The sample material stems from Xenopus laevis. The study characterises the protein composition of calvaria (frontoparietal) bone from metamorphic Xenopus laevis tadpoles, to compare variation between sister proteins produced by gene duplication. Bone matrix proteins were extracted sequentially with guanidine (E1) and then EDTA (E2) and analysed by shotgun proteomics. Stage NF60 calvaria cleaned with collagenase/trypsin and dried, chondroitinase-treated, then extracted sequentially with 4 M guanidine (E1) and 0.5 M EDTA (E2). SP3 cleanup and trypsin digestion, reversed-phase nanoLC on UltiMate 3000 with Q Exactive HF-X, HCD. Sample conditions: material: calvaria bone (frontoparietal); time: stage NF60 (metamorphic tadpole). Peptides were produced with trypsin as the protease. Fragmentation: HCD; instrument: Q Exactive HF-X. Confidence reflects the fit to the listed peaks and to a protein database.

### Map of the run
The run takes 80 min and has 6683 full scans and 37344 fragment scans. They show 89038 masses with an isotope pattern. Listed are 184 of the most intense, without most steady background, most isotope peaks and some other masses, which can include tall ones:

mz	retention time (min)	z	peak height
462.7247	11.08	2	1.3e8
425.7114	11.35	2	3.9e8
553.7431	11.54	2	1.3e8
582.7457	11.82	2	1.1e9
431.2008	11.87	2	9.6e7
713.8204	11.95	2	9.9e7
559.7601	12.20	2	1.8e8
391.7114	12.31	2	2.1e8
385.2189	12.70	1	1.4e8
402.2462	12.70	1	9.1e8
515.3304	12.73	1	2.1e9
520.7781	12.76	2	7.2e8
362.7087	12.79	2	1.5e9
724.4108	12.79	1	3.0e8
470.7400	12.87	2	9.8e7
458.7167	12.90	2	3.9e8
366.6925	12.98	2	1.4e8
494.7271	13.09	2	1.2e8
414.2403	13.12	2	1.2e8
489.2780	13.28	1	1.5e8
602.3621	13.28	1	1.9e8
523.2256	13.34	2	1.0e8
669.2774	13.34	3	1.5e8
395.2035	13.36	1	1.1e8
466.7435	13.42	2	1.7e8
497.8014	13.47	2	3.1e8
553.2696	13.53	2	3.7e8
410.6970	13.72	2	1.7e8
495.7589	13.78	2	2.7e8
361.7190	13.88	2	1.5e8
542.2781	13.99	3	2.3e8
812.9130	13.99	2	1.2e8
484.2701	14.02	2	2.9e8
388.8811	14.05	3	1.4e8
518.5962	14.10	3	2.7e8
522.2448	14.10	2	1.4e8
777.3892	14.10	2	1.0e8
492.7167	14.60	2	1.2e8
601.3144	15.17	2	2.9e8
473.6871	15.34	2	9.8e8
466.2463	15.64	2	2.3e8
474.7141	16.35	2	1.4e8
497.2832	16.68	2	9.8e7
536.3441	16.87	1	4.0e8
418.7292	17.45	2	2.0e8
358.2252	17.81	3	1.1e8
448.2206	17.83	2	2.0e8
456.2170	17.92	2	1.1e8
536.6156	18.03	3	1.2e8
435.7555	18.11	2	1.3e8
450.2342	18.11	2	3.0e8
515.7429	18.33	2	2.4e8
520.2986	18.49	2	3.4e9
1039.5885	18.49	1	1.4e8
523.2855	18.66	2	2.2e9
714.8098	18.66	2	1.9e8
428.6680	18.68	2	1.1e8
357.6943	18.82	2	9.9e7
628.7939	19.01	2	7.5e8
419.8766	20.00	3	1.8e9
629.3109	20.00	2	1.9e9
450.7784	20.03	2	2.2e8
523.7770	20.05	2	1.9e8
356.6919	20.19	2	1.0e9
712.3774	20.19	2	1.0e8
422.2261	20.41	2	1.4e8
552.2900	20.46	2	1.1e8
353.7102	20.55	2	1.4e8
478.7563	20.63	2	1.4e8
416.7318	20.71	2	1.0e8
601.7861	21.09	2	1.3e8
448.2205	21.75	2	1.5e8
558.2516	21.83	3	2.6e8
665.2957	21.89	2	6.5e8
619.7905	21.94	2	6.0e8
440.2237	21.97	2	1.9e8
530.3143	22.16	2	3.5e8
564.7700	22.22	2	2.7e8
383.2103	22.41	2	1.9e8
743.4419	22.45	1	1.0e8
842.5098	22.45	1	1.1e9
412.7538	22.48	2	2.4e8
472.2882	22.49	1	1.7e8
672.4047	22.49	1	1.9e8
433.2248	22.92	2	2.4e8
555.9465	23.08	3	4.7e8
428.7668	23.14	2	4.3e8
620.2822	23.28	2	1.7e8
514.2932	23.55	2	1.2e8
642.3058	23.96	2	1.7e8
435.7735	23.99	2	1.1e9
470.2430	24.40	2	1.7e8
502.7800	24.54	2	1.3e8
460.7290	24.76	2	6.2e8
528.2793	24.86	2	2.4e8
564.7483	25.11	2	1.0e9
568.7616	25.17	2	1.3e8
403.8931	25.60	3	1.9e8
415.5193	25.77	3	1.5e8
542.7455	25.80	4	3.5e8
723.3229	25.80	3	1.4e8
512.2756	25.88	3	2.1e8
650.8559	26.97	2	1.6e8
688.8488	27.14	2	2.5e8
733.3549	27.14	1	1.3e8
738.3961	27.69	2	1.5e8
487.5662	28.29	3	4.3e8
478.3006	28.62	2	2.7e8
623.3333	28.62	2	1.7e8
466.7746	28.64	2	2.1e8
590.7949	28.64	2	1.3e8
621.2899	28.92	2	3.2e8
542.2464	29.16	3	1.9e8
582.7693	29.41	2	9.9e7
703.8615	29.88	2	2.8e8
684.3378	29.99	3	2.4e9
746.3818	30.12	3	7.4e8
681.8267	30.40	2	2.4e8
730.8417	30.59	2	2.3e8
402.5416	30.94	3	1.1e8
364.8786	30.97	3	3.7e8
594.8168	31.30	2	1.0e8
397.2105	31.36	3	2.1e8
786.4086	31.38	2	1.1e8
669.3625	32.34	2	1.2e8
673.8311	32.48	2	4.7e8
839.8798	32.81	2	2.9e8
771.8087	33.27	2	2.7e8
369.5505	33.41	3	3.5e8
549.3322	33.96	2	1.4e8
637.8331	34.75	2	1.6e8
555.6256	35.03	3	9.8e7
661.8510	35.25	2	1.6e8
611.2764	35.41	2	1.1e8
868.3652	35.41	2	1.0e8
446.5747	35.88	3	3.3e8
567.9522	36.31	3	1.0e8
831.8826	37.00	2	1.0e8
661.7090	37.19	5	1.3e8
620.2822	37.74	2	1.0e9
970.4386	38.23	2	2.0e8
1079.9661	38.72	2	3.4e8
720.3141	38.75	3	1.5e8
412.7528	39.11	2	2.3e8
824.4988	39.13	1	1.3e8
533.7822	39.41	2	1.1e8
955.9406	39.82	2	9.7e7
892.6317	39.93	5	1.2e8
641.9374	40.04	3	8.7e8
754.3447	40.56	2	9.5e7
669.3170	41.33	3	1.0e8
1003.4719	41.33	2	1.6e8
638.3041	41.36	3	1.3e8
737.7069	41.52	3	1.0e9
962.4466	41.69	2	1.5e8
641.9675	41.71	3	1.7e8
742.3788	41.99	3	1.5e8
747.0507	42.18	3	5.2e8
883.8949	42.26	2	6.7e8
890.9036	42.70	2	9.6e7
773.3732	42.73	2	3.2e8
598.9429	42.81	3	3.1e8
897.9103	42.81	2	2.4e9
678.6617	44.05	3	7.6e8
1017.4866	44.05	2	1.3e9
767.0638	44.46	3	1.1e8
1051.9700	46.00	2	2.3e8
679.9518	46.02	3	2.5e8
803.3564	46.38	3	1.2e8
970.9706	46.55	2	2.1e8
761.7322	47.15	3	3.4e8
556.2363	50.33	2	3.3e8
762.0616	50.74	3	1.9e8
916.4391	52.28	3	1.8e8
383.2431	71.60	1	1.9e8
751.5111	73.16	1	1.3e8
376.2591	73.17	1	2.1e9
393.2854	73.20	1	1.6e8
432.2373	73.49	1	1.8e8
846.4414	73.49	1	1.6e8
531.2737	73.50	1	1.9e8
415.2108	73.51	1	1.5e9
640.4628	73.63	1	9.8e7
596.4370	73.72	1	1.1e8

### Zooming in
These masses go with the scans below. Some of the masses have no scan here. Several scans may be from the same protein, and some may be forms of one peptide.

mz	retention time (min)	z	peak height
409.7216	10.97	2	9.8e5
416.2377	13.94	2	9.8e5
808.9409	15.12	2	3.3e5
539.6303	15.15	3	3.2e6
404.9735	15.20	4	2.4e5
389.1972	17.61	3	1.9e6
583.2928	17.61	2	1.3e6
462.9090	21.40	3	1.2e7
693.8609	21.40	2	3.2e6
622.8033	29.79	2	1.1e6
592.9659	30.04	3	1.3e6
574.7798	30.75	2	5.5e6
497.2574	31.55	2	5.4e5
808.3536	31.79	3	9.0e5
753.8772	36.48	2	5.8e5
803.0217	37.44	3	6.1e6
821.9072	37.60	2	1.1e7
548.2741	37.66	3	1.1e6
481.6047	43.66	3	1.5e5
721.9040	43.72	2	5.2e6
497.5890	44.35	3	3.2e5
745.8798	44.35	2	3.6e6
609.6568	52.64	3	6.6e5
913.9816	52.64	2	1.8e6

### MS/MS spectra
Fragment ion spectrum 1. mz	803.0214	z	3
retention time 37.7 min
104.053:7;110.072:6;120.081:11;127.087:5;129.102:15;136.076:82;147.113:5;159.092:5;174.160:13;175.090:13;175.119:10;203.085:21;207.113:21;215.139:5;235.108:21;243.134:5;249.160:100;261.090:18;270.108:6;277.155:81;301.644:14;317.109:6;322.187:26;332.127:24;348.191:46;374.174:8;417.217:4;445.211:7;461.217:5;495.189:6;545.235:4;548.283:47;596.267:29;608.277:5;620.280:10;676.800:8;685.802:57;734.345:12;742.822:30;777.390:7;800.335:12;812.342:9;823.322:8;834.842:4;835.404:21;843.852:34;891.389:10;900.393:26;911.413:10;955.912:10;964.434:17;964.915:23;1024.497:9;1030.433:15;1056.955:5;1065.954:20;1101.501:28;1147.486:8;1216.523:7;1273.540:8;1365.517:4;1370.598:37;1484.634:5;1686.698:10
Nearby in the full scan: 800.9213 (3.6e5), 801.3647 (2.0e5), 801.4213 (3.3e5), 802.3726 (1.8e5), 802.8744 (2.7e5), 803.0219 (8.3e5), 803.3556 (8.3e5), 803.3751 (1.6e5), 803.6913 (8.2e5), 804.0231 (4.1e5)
Ion assignments: [(104.053, "imm M"), (110.072, "imm H"), (120.081, "imm F"), (136.076, "imm Y"), (175.090, "internal AM-CO"), (175.119, "y1"), (203.085, "internal AM"), (207.113, "internal YA-CO"), (215.139, "internal EI-CO"), (235.108, "internal YA"), (243.134, "internal EI"), (249.160, "a2"), (261.090, "internal ME"), (270.108, "internal PGD"), (277.155, "b2"), (317.109, "internal SDN"), (322.187, "y2"), (332.127, "internal AME"), (348.191, "b3"), (374.174, "internal MEI"), (445.211, "internal AMEI"), (461.217, "b4-H2O"), (495.189, "internal YAME"), (548.283, "y4"), (608.277, "b5"), (676.800, "y12-H2O^2"), (685.802, "y12^2"), (734.345, "y6"), (742.822, "y13^2"), (800.335, "y14^2"), (834.842, "y15-H2O^2"), (843.852, "y15^2"), (891.389, "y16-H2O^2"), (900.393, "y16^2"), (955.912, "y17-H2O^2"), (964.434, "y8"), (964.915, "y17^2"), (1030.433, "y18^2"), (1056.955, "y19-H2O^2"), (1065.954, "y19^2"), (1101.501, "y9"), (1147.486, "y20^2"), (1216.523, "y10"), (1273.540, "y11"), (1370.598, "y12"), (1484.634, "y13"), (1686.698, "y15")]
Peptide candidates:
#1 IYAMEISDNPGDHETGEPEFR - very high, 99%
Source protein: F5/8 type C domain-containing protein (aebp1.L, A0A974HU55)

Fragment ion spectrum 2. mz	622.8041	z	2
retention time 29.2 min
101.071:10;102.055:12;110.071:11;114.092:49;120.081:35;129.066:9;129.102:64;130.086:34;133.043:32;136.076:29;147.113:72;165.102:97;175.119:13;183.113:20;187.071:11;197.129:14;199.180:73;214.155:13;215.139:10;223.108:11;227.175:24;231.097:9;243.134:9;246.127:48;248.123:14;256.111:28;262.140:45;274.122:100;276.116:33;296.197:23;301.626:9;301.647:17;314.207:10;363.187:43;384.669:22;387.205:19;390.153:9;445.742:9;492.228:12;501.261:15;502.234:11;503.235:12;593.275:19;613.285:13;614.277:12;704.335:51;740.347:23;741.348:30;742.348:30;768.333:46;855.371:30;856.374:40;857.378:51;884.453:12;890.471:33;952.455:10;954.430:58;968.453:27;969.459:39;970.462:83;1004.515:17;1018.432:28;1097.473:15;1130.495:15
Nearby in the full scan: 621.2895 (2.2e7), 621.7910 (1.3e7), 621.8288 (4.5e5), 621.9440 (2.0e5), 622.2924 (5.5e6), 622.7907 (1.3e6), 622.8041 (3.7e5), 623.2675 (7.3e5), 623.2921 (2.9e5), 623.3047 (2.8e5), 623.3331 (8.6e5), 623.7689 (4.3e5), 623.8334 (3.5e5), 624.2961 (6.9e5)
Ion assignments: [(136.076, "imm Y"), (175.119, "y1"), (199.180, "a2"), (227.175, "b2"), (296.197, "b3-H2O"), (314.207, "b3"), (384.669, "y6^2"), (704.335, "y6-CH4SO"), (768.333, "y6"), (954.430, "y8-CH4SO"), (1018.432, "y8")]
Peptide candidates:
#1 LISYPYDM[Oxidation]AR - very low, 25%
#2 LISYP[Oxidation]YDMAR - very low, 20%
#3 something else - low, 55%
Same sequence; the site is what is uncertain.
Source protein: F5/8 type C domain-containing protein (aebp1.L, A0A974HU55), if the peptide is right

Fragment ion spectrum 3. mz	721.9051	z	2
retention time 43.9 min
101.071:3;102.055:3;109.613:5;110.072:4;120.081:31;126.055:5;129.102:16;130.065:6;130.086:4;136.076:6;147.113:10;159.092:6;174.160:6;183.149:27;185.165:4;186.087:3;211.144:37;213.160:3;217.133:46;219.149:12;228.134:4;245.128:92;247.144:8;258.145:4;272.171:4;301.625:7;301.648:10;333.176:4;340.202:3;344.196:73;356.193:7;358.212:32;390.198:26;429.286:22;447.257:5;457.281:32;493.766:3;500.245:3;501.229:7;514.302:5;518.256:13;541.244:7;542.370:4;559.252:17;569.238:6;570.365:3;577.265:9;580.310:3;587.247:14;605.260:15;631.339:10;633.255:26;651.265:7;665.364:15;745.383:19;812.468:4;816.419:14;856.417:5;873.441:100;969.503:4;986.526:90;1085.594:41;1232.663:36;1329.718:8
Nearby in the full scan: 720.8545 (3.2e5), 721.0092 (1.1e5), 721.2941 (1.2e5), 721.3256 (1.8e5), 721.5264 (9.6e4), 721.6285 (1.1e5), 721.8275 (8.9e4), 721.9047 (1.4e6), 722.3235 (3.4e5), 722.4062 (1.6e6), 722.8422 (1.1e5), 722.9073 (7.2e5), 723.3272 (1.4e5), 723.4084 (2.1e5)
Ion assignments: [(101.071, "imm Q"), (102.055, "imm E"), (120.081, "imm F"), (129.102, "y1-H2O"), (130.086, "y1-NH3"), (147.113, "y1"), (183.149, "a2"), (185.165, "internal VL-CO"), (186.087, "internal AN"), (211.144, "b2"), (213.160, "internal VL"), (217.133, "internal PF-CO"), (219.149, "internal FV-CO"), (228.134, "internal NL"), (245.128, "internal PF"), (247.144, "internal FV"), (258.145, "y2-H2O"), (333.176, "y3"), (340.202, "b3-H2O"), (344.196, "internal PFV"), (356.193, "internal NLQ"), (358.212, "b3"), (390.198, "y4"), (429.286, "a4"), (457.281, "b4"), (493.766, "y10^2"), (500.245, "y5-H2O"), (501.229, "y5-NH3"), (514.302, "internal PFVLG"), (518.256, "y5"), (542.370, "a5"), (570.365, "b5"), (631.339, "y6"), (665.364, "y13^2"), (745.383, "y7"), (812.468, "b8"), (816.419, "y8"), (856.417, "y9-NH3"), (873.441, "y9"), (969.503, "y10-NH3"), (986.526, "y10"), (1085.594, "y11"), (1232.663, "y12"), (1329.718, "y13")]
Peptide candidates:
#1 IPFVLGANLQGGEK - very high, 99%
Source protein: F5/8 type C domain-containing protein (aebp1.L, A0A974HU55)

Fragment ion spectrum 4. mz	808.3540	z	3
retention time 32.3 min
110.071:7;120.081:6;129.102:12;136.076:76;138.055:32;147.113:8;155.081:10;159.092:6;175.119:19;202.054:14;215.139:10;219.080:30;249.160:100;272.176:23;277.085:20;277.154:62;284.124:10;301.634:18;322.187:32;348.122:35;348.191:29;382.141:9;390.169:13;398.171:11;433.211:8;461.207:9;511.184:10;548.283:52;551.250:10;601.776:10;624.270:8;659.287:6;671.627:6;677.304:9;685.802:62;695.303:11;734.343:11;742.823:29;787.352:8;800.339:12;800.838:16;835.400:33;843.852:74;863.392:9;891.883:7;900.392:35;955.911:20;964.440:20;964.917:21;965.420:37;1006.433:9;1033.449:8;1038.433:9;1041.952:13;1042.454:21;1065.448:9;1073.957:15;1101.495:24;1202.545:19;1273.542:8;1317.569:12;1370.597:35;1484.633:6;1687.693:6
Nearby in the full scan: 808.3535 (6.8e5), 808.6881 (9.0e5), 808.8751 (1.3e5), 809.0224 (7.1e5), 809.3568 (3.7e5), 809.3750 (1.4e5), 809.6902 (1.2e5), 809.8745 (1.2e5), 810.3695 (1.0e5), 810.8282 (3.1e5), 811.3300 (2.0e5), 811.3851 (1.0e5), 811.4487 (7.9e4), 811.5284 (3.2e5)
Against scan 1, this peptide measures about 16.00 Da heavier. Shared peaks include that scan's y12, y12^2, y13, y13^2, y14^2, y15^2, y16^2 and y17^2. Shifted by that mass, divided by the ion's charge: scan 1's b5 to 624.270, y18^2 to 1038.433, y19^2 to 1073.957.
Ion assignments: [(110.071, "imm H"), (120.081, "imm F"), (136.076, "imm Y"), (155.081, "internal PG"), (175.119, "y1"), (219.080, "internal AM[Oxidation]"), (249.160, "a2"), (277.085, "internal M[Oxidation]E"), (277.154, "b2"), (284.124, "internal GEP"), (322.187, "y2"), (348.122, "internal AM[Oxidation]E"), (348.191, "b3"), (382.141, "internal YAM[Oxidation]"), (390.169, "internal M[Oxidation]EI"), (461.207, "internal AM[Oxidation]EI"), (511.184, "internal YAM[Oxidation]E"), (548.283, "y4"), (551.250, "y9^2"), (624.270, "b5"), (685.802, "y12^2"), (734.343, "y6"), (742.823, "y13^2"), (800.339, "y14^2"), (800.838, "y14^2 13C"), (835.400, "y7"), (843.852, "y15^2"), (891.883, "y16-NH3^2"), (900.392, "y16^2"), (955.911, "y17-H2O^2"), (964.440, "y8"), (964.917, "y17^2"), (965.420, "y17^2 13C"), (1006.433, "y18-CH4SO^2"), (1038.433, "y18^2"), (1041.952, "y19-CH4SO^2"), (1042.454, "y19-CH4SO^2 13C"), (1065.448, "y19-NH3^2"), (1073.957, "y19^2"), (1101.495, "y9"), (1273.542, "y11"), (1370.597, "y12"), (1484.633, "y13")]
Peptide candidates:
#1 IYAM[Oxidation]EISDNPGDHETGEPEFR - very high, 99%
Source protein: F5/8 type C domain-containing protein (aebp1.L, A0A974HU55)

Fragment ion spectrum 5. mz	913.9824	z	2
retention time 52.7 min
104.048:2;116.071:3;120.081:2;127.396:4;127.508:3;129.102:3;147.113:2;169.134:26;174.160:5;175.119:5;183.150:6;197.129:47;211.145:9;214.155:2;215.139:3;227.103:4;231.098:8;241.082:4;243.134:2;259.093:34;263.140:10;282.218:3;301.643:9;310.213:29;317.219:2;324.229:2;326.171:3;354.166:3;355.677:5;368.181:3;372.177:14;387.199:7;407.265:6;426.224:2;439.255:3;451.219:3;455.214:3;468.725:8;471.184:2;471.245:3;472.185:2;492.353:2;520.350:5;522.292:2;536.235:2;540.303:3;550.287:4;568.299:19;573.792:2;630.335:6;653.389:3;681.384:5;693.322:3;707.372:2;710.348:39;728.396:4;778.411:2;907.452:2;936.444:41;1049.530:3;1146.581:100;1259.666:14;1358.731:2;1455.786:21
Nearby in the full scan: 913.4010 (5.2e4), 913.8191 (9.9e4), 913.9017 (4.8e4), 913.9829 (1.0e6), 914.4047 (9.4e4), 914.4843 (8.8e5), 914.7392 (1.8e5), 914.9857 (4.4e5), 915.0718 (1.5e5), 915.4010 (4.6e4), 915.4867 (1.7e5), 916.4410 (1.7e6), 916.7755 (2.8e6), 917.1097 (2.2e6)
Ion assignments: [(169.134, "internal PV-CO"), (175.119, "y1"), (183.150, "internal IP-CO"), (197.129, "internal PV"), (211.145, "internal IP"), (215.139, "internal EI-CO"), (227.103, "internal PE"), (231.098, "a2"), (241.082, "b2-H2O"), (243.134, "internal EI"), (259.093, "b2"), (310.213, "internal IPV"), (324.229, "internal LPI"), (354.166, "b3-H2O"), (372.177, "b3"), (387.199, "y3"), (407.265, "internal PVLP"), (439.255, "internal EIPV"), (451.219, "b4-H2O"), (468.725, "y8^2"), (520.350, "internal PVLPI"), (536.235, "internal PPEPD"), (540.303, "a5"), (550.287, "b5-H2O"), (568.299, "b5"), (573.792, "y10^2"), (630.335, "y11^2"), (653.389, "a6"), (681.384, "b6"), (693.322, "y6-NH3"), (710.348, "y6"), (728.396, "y13^2"), (936.444, "y8"), (1049.530, "y9"), (1146.581, "y10"), (1259.666, "y11"), (1358.731, "y12"), (1455.786, "y13")]
Peptide candidates:
#1 EEIPVLPIPEPPEPDR - very high, 99%
Source protein: F5/8 type C domain-containing protein (aebp1.L, A0A974HU55)

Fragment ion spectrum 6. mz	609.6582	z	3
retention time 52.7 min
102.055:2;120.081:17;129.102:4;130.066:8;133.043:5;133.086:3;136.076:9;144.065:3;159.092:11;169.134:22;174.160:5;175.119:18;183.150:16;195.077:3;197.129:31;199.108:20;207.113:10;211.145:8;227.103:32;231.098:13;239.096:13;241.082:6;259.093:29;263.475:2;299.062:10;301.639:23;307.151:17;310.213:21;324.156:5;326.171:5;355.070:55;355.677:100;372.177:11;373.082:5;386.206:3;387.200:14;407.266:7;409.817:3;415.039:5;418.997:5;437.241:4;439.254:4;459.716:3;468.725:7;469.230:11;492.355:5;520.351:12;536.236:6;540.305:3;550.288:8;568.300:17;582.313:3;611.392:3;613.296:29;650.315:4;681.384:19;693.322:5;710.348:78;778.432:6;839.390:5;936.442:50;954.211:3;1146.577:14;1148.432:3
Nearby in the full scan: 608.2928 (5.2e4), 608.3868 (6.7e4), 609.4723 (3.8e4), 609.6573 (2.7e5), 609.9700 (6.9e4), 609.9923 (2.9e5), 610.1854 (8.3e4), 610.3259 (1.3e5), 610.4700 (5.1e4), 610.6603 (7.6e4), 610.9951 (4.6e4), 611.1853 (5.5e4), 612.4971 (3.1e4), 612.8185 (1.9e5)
Same neutral mass as scan 5, at another charge and at about the same time. Recurring here: that scan's b5, b6, y1, y3, y6, y8, y8^2 and y10.
Ion assignments: [(102.055, "a1"), (169.134, "internal PV-CO"), (175.119, "y1"), (183.150, "internal IP-CO"), (197.129, "internal PV"), (199.108, "internal PE-CO"), (211.145, "internal IP"), (227.103, "internal PE"), (231.098, "a2"), (241.082, "b2-H2O"), (259.093, "b2"), (307.151, "y5^2"), (310.213, "internal IPV"), (324.156, "internal PEP"), (355.677, "y6^2"), (372.177, "b3"), (387.200, "y3"), (407.266, "internal PVLP"), (437.241, "internal PIPE"), (439.254, "internal EIPV"), (459.716, "y8-H2O^2"), (468.725, "y8^2"), (469.230, "b4"), (520.351, "internal PVLPI"), (536.236, "internal PPEPD"), (540.305, "a5"), (550.288, "b5-H2O"), (568.300, "b5"), (613.296, "y5"), (681.384, "b6"), (693.322, "y6-NH3"), (710.348, "y6"), (778.432, "b7"), (839.390, "y7"), (936.442, "y8"), (1146.577, "y10")]
Peptide candidates:
#1 EEIPVLPIPEPPEPDR - very high, 99%
Source protein: F5/8 type C domain-containing protein (aebp1.L, A0A974HU55)

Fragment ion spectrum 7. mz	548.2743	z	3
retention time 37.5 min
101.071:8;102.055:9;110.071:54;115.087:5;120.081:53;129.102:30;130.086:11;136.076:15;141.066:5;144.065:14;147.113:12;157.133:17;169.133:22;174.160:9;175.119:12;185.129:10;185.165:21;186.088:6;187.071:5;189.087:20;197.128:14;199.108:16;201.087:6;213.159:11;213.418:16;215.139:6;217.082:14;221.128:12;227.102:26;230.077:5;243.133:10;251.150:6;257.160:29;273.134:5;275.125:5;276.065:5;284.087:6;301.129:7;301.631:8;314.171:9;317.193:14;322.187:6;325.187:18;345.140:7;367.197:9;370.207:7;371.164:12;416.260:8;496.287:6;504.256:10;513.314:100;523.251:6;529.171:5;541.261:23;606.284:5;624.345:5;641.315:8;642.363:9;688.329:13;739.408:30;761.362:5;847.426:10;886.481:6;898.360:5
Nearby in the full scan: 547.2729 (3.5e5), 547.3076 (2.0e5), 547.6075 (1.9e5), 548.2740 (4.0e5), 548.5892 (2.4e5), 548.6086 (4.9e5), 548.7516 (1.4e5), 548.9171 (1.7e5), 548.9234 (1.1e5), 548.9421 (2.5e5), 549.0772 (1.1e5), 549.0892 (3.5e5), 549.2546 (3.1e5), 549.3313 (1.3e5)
Ion assignments: [(101.071, "imm Q"), (102.055, "imm E"), (120.081, "imm F"), (175.119, "y1"), (189.087, "a2"), (217.082, "b2"), (257.160, "y5^2"), (317.193, "y3"), (325.187, "internal PVQ"), (345.140, "internal QTD"), (370.207, "y7^2"), (416.260, "y4"), (496.287, "y5-NH3"), (513.314, "y5"), (523.251, "b5-H2O"), (541.261, "b5"), (624.345, "y6-H2O"), (642.363, "y6"), (688.329, "internal PVQTDF"), (739.408, "y7"), (886.481, "y8")]
Peptide candidates:
#1 DTPVQTDFPEPVAAR - very high, 99%
Source protein: F5/8 type C domain-containing protein (aebp1.L, A0A974HU55)

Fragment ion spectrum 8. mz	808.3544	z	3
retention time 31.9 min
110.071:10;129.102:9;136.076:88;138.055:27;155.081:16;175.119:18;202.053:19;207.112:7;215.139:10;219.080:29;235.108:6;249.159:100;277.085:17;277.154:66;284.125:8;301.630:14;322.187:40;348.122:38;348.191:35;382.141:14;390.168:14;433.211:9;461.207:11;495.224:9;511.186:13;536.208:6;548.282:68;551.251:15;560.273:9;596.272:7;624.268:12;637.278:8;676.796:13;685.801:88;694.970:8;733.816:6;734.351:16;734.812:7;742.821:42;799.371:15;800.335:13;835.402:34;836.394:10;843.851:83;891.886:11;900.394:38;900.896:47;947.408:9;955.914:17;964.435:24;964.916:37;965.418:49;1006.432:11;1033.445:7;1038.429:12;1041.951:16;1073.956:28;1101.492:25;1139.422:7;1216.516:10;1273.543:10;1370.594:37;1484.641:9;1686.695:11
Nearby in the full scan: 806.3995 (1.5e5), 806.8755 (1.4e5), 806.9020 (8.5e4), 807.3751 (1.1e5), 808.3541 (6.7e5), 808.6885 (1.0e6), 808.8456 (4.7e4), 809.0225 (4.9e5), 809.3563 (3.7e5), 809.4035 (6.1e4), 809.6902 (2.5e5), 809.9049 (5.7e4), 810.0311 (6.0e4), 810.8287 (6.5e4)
Same precursor as scan 4 and at about the same time. Recurring here: scan 4's y13, y13^2, y14^2, y15^2, y16^2, y17^2, y18^2 and y19^2.
Ion assignments: [(110.071, "imm H"), (136.076, "imm Y"), (155.081, "internal PG"), (175.119, "y1"), (207.112, "internal YA-CO"), (219.080, "internal AM[Oxidation]"), (235.108, "internal YA"), (249.159, "a2"), (277.085, "internal M[Oxidation]E"), (277.154, "b2"), (284.125, "internal GEP"), (322.187, "y2"), (348.122, "internal AM[Oxidation]E"), (348.191, "b3"), (382.141, "internal YAM[Oxidation]"), (390.168, "internal M[Oxidation]EI"), (461.207, "internal AM[Oxidation]EI"), (495.224, "b4"), (511.186, "internal YAM[Oxidation]E"), (536.208, "internal PGDHE"), (548.282, "y4"), (551.251, "y9^2"), (560.273, "b5-CH4SO"), (596.272, "a5"), (624.268, "b5"), (637.278, "y11^2"), (676.796, "y12-H2O^2"), (685.801, "y12^2"), (733.816, "y13-H2O^2"), (734.351, "y6"), (742.821, "y13^2"), (800.335, "y14^2"), (843.851, "y15^2"), (891.886, "y16-NH3^2"), (900.394, "y16^2"), (900.896, "y16^2 13C"), (947.408, "y8-NH3"), (955.914, "y17-H2O^2"), (964.435, "y8"), (964.916, "y17^2"), (965.418, "y17^2 13C"), (1006.432, "y18-CH4SO^2"), (1038.429, "y18^2"), (1041.951, "y19-CH4SO^2"), (1073.956, "y19^2"), (1101.492, "y9"), (1216.516, "y10"), (1273.543, "y11"), (1370.594, "y12"), (1484.641, "y13"), (1686.695, "y15")]
Peptide candidates:
#1 IYAM[Oxidation]EISDNPGDHETGEPEFR - very high, 99%
Source protein: F5/8 type C domain-containing protein (aebp1.L, A0A974HU55)

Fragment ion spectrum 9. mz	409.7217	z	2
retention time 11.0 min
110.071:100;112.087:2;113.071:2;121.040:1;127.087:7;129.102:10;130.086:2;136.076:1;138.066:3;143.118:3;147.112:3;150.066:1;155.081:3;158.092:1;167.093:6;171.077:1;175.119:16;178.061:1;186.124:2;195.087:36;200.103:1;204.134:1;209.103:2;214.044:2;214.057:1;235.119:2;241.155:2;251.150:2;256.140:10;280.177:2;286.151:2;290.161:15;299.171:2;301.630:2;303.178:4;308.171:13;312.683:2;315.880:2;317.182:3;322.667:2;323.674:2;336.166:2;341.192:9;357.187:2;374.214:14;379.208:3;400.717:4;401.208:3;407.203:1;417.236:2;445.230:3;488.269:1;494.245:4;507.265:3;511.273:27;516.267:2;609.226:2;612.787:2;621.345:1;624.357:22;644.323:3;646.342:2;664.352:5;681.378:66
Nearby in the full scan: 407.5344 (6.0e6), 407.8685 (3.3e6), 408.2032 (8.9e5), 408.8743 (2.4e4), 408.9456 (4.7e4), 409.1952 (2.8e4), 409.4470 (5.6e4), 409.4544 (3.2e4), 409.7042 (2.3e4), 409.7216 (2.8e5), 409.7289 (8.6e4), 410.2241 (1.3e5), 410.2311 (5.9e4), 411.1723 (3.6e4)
Ion assignments: [(110.071, "imm H"), (112.087, "imm R-NH3"), (158.092, "y1-NH3"), (167.093, "a2"), (175.119, "y1"), (195.087, "b2"), (200.103, "internal AQ"), (209.103, "internal HA"), (251.150, "internal LH"), (256.140, "y4^2"), (280.177, "a3"), (286.151, "y2-NH3"), (290.161, "b3-H2O"), (303.178, "y2"), (308.171, "b3"), (312.683, "y5^2"), (322.667, "b6^2"), (341.192, "y6^2"), (357.187, "y3-NH3"), (374.214, "y3"), (379.208, "internal GLHA"), (400.717, "prec-H2O^2"), (401.208, "prec-NH3^2"), (417.236, "a4"), (445.230, "b4"), (488.269, "a5"), (494.245, "y4-NH3"), (511.273, "y4"), (516.267, "b5"), (624.357, "y5"), (644.323, "b6"), (664.352, "y6-NH3"), (681.378, "y6")]
Peptide candidates:
#1 HGLHAQR - very high, 99%
Source protein: F5/8 type C domain-containing protein (aebp1.L, A0A974HU55)

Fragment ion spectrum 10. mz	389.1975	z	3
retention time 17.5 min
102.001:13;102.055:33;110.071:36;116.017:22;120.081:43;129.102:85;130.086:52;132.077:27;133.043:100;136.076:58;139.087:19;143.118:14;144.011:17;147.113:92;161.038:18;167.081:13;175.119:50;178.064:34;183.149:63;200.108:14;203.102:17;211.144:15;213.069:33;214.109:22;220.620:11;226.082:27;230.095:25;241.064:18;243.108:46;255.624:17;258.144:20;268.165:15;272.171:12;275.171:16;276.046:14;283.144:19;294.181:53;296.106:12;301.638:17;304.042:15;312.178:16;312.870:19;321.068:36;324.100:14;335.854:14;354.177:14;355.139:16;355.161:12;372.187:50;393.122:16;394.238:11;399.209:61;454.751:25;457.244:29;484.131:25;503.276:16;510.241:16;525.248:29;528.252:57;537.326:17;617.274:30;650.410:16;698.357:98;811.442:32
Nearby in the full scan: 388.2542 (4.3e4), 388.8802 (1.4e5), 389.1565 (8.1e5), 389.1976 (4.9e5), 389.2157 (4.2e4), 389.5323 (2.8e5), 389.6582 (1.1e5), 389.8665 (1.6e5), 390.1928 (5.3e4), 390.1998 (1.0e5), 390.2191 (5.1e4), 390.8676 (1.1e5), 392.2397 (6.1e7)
Ion assignments: [(102.055, "imm E"), (110.071, "imm H"), (133.043, "a1"), (175.119, "y1"), (200.108, "y3^2"), (230.095, "a2"), (255.624, "y4-H2O^2"), (268.165, "internal PIG"), (312.178, "y2"), (335.854, "y9^3"), (355.139, "b3"), (399.209, "y3"), (454.751, "y8^2"), (503.276, "y9^2"), (510.241, "y4-H2O"), (525.248, "b5"), (528.252, "y4"), (698.357, "y6"), (811.442, "y7")]
Peptide candidates:
#1 C[Carbamidomethyl]PPIGLESHR - very high, 99%
Source protein: F5/8 type C domain-containing protein (aebp1.L, A0A974HU55)

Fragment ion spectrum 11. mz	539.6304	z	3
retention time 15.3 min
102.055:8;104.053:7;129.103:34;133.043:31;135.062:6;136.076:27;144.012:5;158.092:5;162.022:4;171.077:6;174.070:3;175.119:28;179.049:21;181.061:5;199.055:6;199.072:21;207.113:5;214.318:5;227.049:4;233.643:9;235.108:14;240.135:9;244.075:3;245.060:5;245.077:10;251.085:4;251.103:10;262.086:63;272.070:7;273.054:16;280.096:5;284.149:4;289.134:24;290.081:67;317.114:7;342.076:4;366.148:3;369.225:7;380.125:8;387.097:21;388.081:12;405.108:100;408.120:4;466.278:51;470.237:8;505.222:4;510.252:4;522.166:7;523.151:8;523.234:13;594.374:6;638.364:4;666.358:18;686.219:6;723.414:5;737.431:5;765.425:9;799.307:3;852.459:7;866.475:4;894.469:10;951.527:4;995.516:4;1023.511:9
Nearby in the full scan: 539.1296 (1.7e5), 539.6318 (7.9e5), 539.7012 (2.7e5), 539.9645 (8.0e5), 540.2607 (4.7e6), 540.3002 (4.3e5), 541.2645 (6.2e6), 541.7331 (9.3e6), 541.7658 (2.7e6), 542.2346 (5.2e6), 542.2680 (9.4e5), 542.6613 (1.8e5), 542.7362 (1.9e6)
Ion assignments: [(102.055, "imm E"), (158.092, "y1-NH3"), (175.119, "y1"), (233.643, "y4^2"), (284.149, "b5^2"), (369.225, "y3"), (466.278, "y4"), (470.237, "b4"), (594.374, "y5"), (638.364, "a6"), (666.358, "b6"), (723.414, "y6"), (737.431, "a7"), (765.425, "b7"), (852.459, "y7"), (866.475, "a8"), (894.469, "b8"), (951.527, "y8"), (995.516, "a9"), (1023.511, "b9")]
Peptide candidates:
#1 RPESPVVEEKPPPR - very high, 99%
Source protein: F5/8 type C domain-containing protein (aebp1.L, A0A974HU55)

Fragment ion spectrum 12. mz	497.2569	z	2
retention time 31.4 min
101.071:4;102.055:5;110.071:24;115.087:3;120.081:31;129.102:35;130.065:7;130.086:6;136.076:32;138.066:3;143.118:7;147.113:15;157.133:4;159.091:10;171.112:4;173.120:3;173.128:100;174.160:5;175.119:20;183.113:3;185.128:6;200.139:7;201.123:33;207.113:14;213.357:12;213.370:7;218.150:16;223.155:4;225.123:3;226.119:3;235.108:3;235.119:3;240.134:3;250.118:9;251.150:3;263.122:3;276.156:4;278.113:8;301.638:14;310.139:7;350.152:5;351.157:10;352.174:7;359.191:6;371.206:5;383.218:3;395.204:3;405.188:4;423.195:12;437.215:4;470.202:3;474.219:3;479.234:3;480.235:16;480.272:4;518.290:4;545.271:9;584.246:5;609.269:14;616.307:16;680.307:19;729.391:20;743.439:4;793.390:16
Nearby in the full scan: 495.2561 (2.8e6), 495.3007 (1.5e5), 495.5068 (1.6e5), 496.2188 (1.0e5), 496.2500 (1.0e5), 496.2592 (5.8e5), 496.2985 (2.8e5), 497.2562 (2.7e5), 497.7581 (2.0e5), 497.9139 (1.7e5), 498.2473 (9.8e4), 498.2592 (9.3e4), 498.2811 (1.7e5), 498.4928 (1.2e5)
Ion assignments: [(102.055, "imm E"), (129.102, "y1-H2O"), (130.086, "y1-NH3"), (147.113, "y1"), (159.091, "imm W"), (173.128, "a2"), (183.113, "b2-H2O"), (201.123, "b2"), (276.156, "y2"), (359.191, "y3-CH4SO"), (371.206, "internal IAW"), (423.195, "y3"), (545.271, "y4-CH4SO"), (609.269, "y4"), (616.307, "y5-CH4SO"), (680.307, "y5"), (729.391, "y6-CH4SO"), (793.390, "y6")]
Peptide candidates:
#1 SIIAWM[Oxidation]EK - high, 95%
Source protein: F5/8 type C domain-containing protein (aebp1.L, A0A974HU55)

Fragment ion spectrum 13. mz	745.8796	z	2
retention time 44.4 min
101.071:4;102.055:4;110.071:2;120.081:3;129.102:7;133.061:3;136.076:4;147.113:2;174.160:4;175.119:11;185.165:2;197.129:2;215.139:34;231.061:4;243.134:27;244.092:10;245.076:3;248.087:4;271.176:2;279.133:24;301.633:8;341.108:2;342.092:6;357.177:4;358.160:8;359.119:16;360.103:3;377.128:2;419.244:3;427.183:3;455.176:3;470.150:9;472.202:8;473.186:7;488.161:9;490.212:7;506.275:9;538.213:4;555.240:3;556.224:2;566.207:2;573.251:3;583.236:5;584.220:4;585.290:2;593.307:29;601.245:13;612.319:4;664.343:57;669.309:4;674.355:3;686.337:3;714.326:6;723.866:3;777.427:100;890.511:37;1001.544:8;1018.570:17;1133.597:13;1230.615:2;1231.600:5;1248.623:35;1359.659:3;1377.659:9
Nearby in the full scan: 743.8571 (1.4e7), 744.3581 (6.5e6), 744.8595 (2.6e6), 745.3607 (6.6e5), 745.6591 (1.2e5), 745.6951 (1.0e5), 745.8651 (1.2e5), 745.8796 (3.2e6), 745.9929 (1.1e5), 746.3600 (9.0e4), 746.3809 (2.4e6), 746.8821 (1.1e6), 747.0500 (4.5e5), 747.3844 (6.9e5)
Ion assignments: [(101.071, "imm Q"), (102.055, "imm E"), (175.119, "y1"), (215.139, "a2"), (231.061, "internal DD"), (243.134, "b2"), (244.092, "internal DQ"), (245.076, "internal ED"), (271.176, "y2-NH3"), (342.092, "internal EDD-H2O"), (357.177, "internal DQI"), (358.160, "b3"), (359.119, "internal DDQ"), (360.103, "internal EDD"), (419.244, "y3"), (455.176, "b4-H2O"), (472.202, "internal DDQI"), (473.186, "b4"), (488.161, "internal EDDQ"), (506.275, "y4"), (573.251, "a5"), (583.236, "b5-H2O"), (584.220, "b5-NH3"), (593.307, "y5"), (601.245, "b5"), (664.343, "y6"), (686.337, "a6"), (714.326, "b6"), (777.427, "y7"), (890.511, "y8"), (1001.544, "y9-NH3"), (1018.570, "y9"), (1133.597, "y10"), (1230.615, "y11-H2O"), (1231.600, "y11-NH3"), (1248.623, "y11"), (1359.659, "y12-H2O"), (1377.659, "y12")]
Peptide candidates:
#1 IEDDQILASSMLR - very high, 99%
Source protein: F5/8 type C domain-containing protein (aebp1.L, A0A974HU55)

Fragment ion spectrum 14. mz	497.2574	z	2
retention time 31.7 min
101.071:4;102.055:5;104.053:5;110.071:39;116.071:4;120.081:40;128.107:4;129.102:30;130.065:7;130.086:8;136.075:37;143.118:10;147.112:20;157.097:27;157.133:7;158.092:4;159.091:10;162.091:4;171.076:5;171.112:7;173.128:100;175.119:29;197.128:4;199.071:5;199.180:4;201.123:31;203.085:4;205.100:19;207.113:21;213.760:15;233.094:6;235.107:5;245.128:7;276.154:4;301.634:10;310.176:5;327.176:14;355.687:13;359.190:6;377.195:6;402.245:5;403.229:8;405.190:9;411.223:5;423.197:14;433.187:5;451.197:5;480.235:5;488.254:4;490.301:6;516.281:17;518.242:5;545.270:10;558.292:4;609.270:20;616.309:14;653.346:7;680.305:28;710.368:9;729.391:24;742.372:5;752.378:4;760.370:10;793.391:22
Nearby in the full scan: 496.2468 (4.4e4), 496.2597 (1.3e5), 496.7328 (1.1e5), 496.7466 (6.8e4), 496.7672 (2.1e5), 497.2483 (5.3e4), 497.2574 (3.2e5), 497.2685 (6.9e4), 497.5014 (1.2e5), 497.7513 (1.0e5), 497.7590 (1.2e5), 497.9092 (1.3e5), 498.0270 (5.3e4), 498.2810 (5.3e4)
The same precursor as scan 12 and at about the same time. The peaks in common include scan 12's b2, y1, y2, y4, y5 and y6.
Ion assignments: [(102.055, "imm E"), (104.053, "imm M"), (129.102, "y1-H2O"), (130.086, "y1-NH3"), (147.112, "y1"), (159.091, "imm W"), (173.128, "a2"), (201.123, "b2"), (276.154, "y2"), (359.190, "y3-CH4SO"), (488.254, "prec-H2O^2"), (518.242, "internal IAWM[Oxidation]"), (545.270, "y4-CH4SO"), (609.270, "y4"), (616.309, "y5-CH4SO"), (680.305, "y5"), (729.391, "y6-CH4SO"), (793.391, "y6")]
Peptide candidates:
#1 SIIAWM[Oxidation]EK - high, 95%
Source protein: F5/8 type C domain-containing protein (aebp1.L, A0A974HU55)

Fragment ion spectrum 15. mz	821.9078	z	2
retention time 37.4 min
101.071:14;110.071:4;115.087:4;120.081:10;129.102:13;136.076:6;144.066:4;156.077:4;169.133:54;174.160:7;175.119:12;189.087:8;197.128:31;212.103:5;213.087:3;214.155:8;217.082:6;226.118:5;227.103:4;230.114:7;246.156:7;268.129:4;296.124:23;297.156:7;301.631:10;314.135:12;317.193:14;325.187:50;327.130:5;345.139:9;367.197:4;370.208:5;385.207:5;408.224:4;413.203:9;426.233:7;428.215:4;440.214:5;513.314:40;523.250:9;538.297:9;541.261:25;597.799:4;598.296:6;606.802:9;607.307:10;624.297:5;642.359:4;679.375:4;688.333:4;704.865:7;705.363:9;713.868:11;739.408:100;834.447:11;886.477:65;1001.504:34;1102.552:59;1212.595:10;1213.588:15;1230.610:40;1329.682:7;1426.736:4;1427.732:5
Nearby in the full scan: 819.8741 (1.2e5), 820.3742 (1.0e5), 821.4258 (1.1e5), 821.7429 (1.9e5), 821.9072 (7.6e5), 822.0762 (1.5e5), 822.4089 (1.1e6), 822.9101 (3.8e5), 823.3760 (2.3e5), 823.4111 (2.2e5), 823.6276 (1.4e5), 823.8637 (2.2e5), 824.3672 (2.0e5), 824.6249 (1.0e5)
The same neutral mass as scan 7, at another charge and at about the same time. Shared peaks include scan 7's b5, y1, y3, y5, y6, y7, y7^2 and y8.
Ion assignments: [(101.071, "imm Q"), (120.081, "imm F"), (169.133, "internal PV-CO"), (175.119, "y1"), (189.087, "a2"), (197.128, "internal PV"), (212.103, "internal QT-H2O"), (217.082, "b2"), (227.103, "internal PE"), (230.114, "internal QT"), (246.156, "y2"), (296.124, "b3-H2O"), (314.135, "b3"), (317.193, "y3"), (325.187, "internal PVQ"), (327.130, "internal QTD-H2O"), (345.139, "internal QTD"), (370.208, "y7^2"), (385.207, "a4"), (413.203, "b4"), (426.233, "internal TPVQ"), (513.314, "y5"), (523.250, "b5-H2O"), (541.261, "b5"), (606.802, "y11-H2O^2"), (607.307, "y11-H2O^2 13C"), (624.297, "b6-H2O"), (642.359, "y6"), (688.333, "internal PVQTDF"), (704.865, "y13-H2O^2"), (705.363, "y13-NH3^2"), (713.868, "y13^2"), (739.408, "y7"), (886.477, "y8"), (1001.504, "y9"), (1102.552, "y10"), (1212.595, "y11-H2O"), (1213.588, "y11-NH3"), (1230.610, "y11"), (1329.682, "y12"), (1426.736, "y13"), (1427.732, "y13 13C")]
Peptide candidates:
#1 DTPVQTDFPEPVAAR - very high, 99%
Source protein: F5/8 type C domain-containing protein (aebp1.L, A0A974HU55)

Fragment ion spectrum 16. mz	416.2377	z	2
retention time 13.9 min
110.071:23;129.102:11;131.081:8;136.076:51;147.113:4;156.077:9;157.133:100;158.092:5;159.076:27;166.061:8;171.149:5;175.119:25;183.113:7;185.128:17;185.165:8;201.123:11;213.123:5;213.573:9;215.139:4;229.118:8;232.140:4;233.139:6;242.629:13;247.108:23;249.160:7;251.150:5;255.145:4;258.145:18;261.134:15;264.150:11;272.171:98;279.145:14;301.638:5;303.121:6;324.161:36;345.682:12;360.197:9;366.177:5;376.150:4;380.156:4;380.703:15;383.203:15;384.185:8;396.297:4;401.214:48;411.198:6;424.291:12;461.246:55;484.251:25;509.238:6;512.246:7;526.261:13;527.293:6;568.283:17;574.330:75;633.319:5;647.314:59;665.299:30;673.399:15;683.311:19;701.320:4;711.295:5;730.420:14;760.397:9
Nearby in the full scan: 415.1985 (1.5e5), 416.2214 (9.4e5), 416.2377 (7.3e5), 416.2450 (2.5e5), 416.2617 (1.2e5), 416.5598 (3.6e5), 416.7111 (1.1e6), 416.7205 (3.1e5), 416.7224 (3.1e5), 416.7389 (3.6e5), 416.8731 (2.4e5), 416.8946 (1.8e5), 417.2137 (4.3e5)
Ion assignments: [(131.081, "a2"), (158.092, "y1-NH3"), (159.076, "b2"), (175.119, "y1"), (232.140, "y2"), (258.145, "b3"), (360.197, "y3"), (461.246, "y4"), (574.330, "y5"), (673.399, "y6"), (730.420, "y7")]
Peptide candidates:
#1 TGVITQGR - very high, 99%
Source protein: F5/8 type C domain-containing protein (aebp1.L, A0A974HU55)

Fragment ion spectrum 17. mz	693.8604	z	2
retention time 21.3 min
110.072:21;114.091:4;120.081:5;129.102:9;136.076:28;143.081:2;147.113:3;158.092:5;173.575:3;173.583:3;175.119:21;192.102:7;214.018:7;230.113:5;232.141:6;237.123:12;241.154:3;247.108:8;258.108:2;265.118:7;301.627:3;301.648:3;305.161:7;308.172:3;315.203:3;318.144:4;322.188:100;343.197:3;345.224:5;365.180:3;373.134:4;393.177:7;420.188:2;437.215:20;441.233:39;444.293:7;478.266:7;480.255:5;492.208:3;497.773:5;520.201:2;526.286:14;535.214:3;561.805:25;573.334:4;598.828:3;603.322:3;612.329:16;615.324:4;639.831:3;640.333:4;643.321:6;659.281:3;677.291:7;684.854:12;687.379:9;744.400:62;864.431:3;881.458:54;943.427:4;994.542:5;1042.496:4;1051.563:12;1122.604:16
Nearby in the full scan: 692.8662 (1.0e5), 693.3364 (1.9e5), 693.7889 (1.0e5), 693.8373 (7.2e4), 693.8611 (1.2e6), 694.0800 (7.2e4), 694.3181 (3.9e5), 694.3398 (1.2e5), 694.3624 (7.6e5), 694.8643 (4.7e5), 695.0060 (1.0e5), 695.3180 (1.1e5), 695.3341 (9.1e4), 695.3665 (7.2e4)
Ion assignments: [(110.072, "imm H"), (136.076, "imm Y"), (158.092, "y1-NH3"), (175.119, "y1"), (230.113, "internal TAG"), (232.141, "y2"), (237.123, "a2"), (247.108, "b2-H2O"), (265.118, "b2"), (308.172, "internal GLH"), (318.144, "b3-H2O"), (343.197, "internal TAGL"), (345.224, "y3"), (365.180, "a4"), (393.177, "b4"), (441.233, "y8^2"), (444.293, "y4"), (497.773, "y9^2"), (526.286, "y10^2"), (561.805, "y11^2"), (573.334, "y5"), (603.322, "y12-H2O^2"), (612.329, "y12^2"), (615.324, "a6"), (643.321, "b6"), (684.854, "prec-H2O^2"), (687.379, "y6"), (744.400, "y7"), (864.431, "y8-NH3"), (881.458, "y8"), (943.427, "b9"), (994.542, "y9"), (1042.496, "b10"), (1051.563, "y10"), (1122.604, "y11")]
Peptide candidates:
#1 YTAGLHGNEVLGR - very high, 99%
Source protein: F5/8 type C domain-containing protein (aebp1.L, A0A974HU55)

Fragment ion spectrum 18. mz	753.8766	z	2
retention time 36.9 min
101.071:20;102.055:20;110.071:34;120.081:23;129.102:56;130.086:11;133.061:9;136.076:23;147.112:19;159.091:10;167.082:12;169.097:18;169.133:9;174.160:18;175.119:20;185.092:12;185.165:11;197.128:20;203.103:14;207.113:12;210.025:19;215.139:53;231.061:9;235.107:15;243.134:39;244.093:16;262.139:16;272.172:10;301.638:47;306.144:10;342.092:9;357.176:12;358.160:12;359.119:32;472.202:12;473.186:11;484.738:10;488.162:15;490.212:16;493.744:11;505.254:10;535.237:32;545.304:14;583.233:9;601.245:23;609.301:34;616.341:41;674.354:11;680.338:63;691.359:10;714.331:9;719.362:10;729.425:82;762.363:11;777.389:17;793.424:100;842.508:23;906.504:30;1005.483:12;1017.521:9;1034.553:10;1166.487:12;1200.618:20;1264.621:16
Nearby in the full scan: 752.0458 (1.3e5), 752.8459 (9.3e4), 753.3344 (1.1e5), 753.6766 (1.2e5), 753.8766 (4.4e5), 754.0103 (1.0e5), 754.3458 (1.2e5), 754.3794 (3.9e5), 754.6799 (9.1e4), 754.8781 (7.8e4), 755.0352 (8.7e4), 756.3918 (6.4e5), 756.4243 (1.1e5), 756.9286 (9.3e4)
Compared with scan 13, the neutral mass is about 15.99 Da heavier. The peaks in common include that scan's b2, b3, b4, b5, b6 and y1. Moved by the same mass: that scan's y5 to 609.301, y6 to 680.338, y7 to 793.424, y8 to 906.504, y9 to 1034.553.
Ion assignments: [(101.071, "imm Q"), (102.055, "imm E"), (175.119, "y1"), (215.139, "a2"), (243.134, "b2"), (357.176, "internal DQI"), (358.160, "b3"), (359.119, "internal DDQ"), (472.202, "internal DDQI"), (473.186, "b4"), (488.162, "internal EDDQ"), (545.304, "y5-CH4SO"), (583.233, "b5-H2O"), (601.245, "b5"), (609.301, "y5"), (616.341, "y6-CH4SO"), (680.338, "y6"), (714.331, "b6"), (729.425, "y7-CH4SO"), (793.424, "y7"), (842.508, "y8-CH4SO"), (906.504, "y8"), (1034.553, "y9"), (1200.618, "y11-CH4SO"), (1264.621, "y11")]
Peptide candidates:
#1 IEDDQILASSM[Oxidation]LR - very high, 99%
Source protein: F5/8 type C domain-containing protein (aebp1.L, A0A974HU55)

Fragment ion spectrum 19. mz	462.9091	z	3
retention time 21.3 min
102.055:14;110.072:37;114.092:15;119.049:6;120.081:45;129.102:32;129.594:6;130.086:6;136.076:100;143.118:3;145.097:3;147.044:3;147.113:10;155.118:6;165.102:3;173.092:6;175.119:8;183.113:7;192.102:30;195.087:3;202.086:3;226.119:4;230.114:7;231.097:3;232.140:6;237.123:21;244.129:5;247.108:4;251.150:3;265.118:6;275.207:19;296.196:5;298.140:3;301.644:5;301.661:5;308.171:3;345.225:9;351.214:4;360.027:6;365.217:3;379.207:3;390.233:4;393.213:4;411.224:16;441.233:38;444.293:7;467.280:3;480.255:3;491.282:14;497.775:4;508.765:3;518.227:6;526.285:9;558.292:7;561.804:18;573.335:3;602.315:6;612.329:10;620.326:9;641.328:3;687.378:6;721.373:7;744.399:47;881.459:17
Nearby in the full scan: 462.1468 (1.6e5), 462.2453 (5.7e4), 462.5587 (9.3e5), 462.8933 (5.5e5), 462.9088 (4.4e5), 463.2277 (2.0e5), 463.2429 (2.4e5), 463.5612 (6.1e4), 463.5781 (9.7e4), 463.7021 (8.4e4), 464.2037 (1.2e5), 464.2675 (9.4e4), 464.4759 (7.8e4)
Same neutral mass as scan 17, in a different charge state and at about the same time. The peaks in common include scan 17's y6, y7, y8, y8^2, y9^2, y10^2, y11^2 and y12^2.
Ion assignments: [(102.055, "imm E"), (110.072, "imm H"), (136.076, "imm Y"), (145.097, "internal TA-CO"), (173.092, "internal TA"), (175.119, "y1"), (195.087, "internal HG"), (230.114, "internal TAG"), (232.140, "y2"), (237.123, "a2"), (247.108, "b2-H2O"), (251.150, "internal LH"), (265.118, "b2"), (308.171, "internal GLH"), (345.225, "y3"), (379.207, "internal AGLH"), (441.233, "y8^2"), (444.293, "y4"), (497.775, "y9^2"), (526.285, "y10^2"), (561.804, "y11^2"), (573.335, "y5"), (612.329, "y12^2"), (687.378, "y6"), (744.399, "y7"), (881.459, "y8")]
Peptide candidates:
#1 YTAGLHGNEVLGR - very high, 99%
Source protein: F5/8 type C domain-containing protein (aebp1.L, A0A974HU55)

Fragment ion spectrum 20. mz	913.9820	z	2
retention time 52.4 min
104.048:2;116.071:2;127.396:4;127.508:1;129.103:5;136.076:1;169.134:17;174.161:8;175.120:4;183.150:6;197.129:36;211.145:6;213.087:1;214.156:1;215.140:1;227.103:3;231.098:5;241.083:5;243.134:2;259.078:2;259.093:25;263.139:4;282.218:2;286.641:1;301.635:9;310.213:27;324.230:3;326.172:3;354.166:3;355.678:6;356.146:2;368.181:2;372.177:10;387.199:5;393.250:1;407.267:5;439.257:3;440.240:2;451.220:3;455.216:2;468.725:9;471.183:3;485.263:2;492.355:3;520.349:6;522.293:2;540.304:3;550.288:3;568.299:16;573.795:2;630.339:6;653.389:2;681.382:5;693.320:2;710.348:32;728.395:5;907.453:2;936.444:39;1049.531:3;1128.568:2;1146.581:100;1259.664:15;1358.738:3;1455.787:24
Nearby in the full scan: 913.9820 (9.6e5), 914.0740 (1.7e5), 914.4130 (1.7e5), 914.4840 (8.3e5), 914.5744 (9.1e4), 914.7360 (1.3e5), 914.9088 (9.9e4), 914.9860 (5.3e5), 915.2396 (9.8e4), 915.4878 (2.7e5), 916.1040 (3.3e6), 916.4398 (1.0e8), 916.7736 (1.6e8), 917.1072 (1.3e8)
The same precursor as scan 5 and at about the same time. Recurring here: scan 5's y9, y10, y10^2, y11, y11^2, y12, y13 and y13^2.
Ion assignments: [(169.134, "internal PV-CO"), (175.120, "y1"), (183.150, "internal IP-CO"), (197.129, "internal PV"), (211.145, "internal IP"), (213.087, "internal PD"), (215.140, "internal EI-CO"), (227.103, "internal PE"), (231.098, "a2"), (241.083, "b2-H2O"), (243.134, "internal EI"), (259.093, "b2"), (310.213, "internal IPV"), (324.230, "internal LPI"), (354.166, "b3-H2O"), (372.177, "b3"), (387.199, "y3"), (407.267, "internal PVLP"), (439.257, "internal EIPV"), (451.220, "b4-H2O"), (468.725, "y8^2"), (520.349, "internal PVLPI"), (540.304, "a5"), (550.288, "b5-H2O"), (568.299, "b5"), (573.795, "y10^2"), (630.339, "y11^2"), (653.389, "a6"), (681.382, "b6"), (693.320, "y6-NH3"), (710.348, "y6"), (728.395, "y13^2"), (936.444, "y8"), (1049.531, "y9"), (1128.568, "y10-H2O"), (1146.581, "y10"), (1259.664, "y11"), (1358.738, "y12"), (1455.787, "y13")]
Peptide candidates:
#1 EEIPVLPIPEPPEPDR - very high, 99%
Source protein: F5/8 type C domain-containing protein (aebp1.L, A0A974HU55)

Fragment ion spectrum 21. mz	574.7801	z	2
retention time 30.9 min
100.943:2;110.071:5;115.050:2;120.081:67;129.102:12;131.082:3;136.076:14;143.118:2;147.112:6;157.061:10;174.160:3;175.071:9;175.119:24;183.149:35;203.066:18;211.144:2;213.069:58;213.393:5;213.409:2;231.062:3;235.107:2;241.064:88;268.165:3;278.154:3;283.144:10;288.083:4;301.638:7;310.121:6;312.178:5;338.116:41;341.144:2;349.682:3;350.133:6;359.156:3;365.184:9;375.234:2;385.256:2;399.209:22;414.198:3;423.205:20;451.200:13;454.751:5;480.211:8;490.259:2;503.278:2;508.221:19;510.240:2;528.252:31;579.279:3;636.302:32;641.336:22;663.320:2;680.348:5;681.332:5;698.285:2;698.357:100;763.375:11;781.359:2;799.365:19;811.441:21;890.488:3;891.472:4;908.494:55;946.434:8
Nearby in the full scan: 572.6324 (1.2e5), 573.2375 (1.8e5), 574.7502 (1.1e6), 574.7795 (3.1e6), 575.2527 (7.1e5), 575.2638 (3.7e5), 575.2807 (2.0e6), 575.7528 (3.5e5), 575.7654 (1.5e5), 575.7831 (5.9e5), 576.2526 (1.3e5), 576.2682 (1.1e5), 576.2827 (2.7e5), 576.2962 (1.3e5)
Compared with scan 10, the neutral mass is about 17.03 Da lighter. Recurring here: that scan's y1, y2, y3, y4, y6, y7, y8^2 and y9^2. Moved by the same mass: scan 10's b3 to 338.116, b5 to 508.221.
Ion assignments: [(110.071, "imm H"), (175.119, "y1"), (183.149, "internal PI-CO"), (211.144, "internal PI"), (213.069, "a2"), (241.064, "b2"), (268.165, "internal PIG"), (310.121, "a3"), (312.178, "y2"), (338.116, "b3"), (349.682, "y6^2"), (399.209, "y3"), (423.205, "a4"), (451.200, "b4"), (454.751, "y8^2"), (503.278, "y9^2"), (508.221, "b5"), (510.240, "y4-H2O"), (528.252, "y4"), (641.336, "y5"), (680.348, "y6-H2O"), (681.332, "y6-NH3"), (698.357, "y6"), (811.441, "y7"), (890.488, "y8-H2O"), (891.472, "y8-NH3"), (908.494, "y8")]
Peptide candidates:
#1 C[Pyro-carbamidomethyl]PPIGLESHR - high, 90%
Source protein: F5/8 type C domain-containing protein (aebp1.L, A0A974HU55)

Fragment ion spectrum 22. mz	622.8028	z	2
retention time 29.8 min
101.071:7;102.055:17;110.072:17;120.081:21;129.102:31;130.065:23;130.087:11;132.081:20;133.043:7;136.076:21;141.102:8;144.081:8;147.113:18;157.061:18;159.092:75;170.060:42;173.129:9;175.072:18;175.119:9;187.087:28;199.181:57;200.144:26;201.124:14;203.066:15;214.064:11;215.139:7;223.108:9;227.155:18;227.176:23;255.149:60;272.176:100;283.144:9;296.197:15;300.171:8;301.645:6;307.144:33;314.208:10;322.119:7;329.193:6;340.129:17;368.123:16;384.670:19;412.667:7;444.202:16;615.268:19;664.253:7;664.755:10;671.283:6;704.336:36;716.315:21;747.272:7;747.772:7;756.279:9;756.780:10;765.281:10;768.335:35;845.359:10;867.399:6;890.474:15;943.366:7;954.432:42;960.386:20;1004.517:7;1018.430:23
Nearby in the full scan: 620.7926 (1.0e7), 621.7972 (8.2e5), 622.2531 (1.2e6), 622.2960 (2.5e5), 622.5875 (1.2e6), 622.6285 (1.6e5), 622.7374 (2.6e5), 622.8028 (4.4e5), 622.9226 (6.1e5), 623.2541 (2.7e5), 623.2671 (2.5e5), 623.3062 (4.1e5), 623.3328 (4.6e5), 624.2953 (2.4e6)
Ion assignments: [(136.076, "imm Y"), (175.119, "y1"), (199.181, "a2"), (227.176, "b2"), (296.197, "b3-H2O"), (314.208, "b3"), (329.193, "y3-CH4SO"), (384.670, "y6^2"), (671.283, "y5"), (704.336, "y6-CH4SO"), (768.335, "y6"), (867.399, "y7-CH4SO"), (954.432, "y8-CH4SO"), (1018.430, "y8")]
Peptide candidates:
#1 LISYPYDM[Oxidation]AR - moderate, 75%
#2 something else - very low, 25%
Source protein: F5/8 type C domain-containing protein (aebp1.L, A0A974HU55), if the peptide is right

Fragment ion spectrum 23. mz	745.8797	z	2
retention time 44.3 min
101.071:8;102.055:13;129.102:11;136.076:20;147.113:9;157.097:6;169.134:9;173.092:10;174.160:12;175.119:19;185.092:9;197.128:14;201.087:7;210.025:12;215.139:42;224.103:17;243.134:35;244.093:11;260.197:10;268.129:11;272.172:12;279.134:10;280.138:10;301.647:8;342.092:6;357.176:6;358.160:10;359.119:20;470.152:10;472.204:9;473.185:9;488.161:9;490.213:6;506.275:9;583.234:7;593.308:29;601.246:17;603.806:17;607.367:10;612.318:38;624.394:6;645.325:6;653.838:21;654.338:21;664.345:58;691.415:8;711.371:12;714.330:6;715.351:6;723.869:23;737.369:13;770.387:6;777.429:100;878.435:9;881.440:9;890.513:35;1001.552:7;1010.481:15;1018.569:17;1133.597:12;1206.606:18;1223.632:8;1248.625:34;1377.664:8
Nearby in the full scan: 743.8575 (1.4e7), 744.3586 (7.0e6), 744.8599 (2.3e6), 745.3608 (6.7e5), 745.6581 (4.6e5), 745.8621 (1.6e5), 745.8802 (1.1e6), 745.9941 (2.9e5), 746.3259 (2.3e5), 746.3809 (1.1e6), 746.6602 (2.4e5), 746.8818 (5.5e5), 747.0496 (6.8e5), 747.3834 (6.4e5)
The same precursor as scan 13 and at about the same time. Shared peaks include that scan's y5, y6, y7, y8, y9, y10, y11 and y12.
Ion assignments: [(101.071, "imm Q"), (102.055, "imm E"), (175.119, "y1"), (215.139, "a2"), (243.134, "b2"), (244.093, "internal DQ"), (357.176, "internal DQI"), (358.160, "b3"), (359.119, "internal DDQ"), (472.204, "internal DDQI"), (473.185, "b4"), (488.161, "internal EDDQ"), (506.275, "y4"), (583.234, "b5-H2O"), (593.308, "y5"), (601.246, "b5"), (664.345, "y6"), (714.330, "b6"), (737.369, "prec-NH3^2"), (777.429, "y7"), (890.513, "y8"), (1001.552, "y9-NH3"), (1018.569, "y9"), (1133.597, "y10"), (1248.625, "y11"), (1377.664, "y12")]
Peptide candidates:
#1 IEDDQILASSMLR - very high, 99%
Source protein: F5/8 type C domain-containing protein (aebp1.L, A0A974HU55)

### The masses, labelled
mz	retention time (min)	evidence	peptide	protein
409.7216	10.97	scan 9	HGLHAQR	aebp1.L
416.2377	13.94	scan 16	TGVITQGR	aebp1.L
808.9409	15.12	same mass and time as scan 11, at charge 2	RPESPVVEEKPPPR	aebp1.L
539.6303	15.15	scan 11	RPESPVVEEKPPPR	aebp1.L
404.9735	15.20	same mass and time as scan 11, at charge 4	RPESPVVEEKPPPR	aebp1.L
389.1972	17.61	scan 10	C[Carbamidomethyl]PPIGLESHR	aebp1.L
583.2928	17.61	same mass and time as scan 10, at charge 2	C[Carbamidomethyl]PPIGLESHR	aebp1.L
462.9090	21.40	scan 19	YTAGLHGNEVLGR	aebp1.L
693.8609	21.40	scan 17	YTAGLHGNEVLGR	aebp1.L
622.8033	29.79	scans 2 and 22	LISYPYDM[Oxidation]AR (uncertain)	aebp1.L, if the peptide is right
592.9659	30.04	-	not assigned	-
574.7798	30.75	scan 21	C[Pyro-carbamidomethyl]PPIGLESHR	aebp1.L
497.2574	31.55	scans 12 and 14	SIIAWM[Oxidation]EK	aebp1.L
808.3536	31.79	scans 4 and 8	IYAM[Oxidation]EISDNPGDHETGEPEFR	aebp1.L
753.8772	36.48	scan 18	IEDDQILASSM[Oxidation]LR	aebp1.L
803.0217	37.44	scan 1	IYAMEISDNPGDHETGEPEFR	aebp1.L
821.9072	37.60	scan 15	DTPVQTDFPEPVAAR	aebp1.L
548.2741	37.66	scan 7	DTPVQTDFPEPVAAR	aebp1.L
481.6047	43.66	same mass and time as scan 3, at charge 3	IPFVLGANLQGGEK	aebp1.L
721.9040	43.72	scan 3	IPFVLGANLQGGEK	aebp1.L
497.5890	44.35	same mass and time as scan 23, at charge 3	IEDDQILASSMLR	aebp1.L
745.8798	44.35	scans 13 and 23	IEDDQILASSMLR	aebp1.L
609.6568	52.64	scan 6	EEIPVLPIPEPPEPDR	aebp1.L
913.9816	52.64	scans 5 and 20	EEIPVLPIPEPPEPDR	aebp1.L

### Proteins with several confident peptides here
- Scans 1, 3, 4, 5, 6, 7, 8, 9, 10, 11, 12, 13, 14, 15, 16, 17, 18, 19, 20, 21 and 23: 11 peptides of F5/8 type C domain-containing protein (aebp1.L, A0A974HU55). These scans cover residues 264-279, 326-339, 431-460, 501-508, 550-564, 646-679 and 793-814 of its 1177 residues. Scans 2 and 22 may belong here too.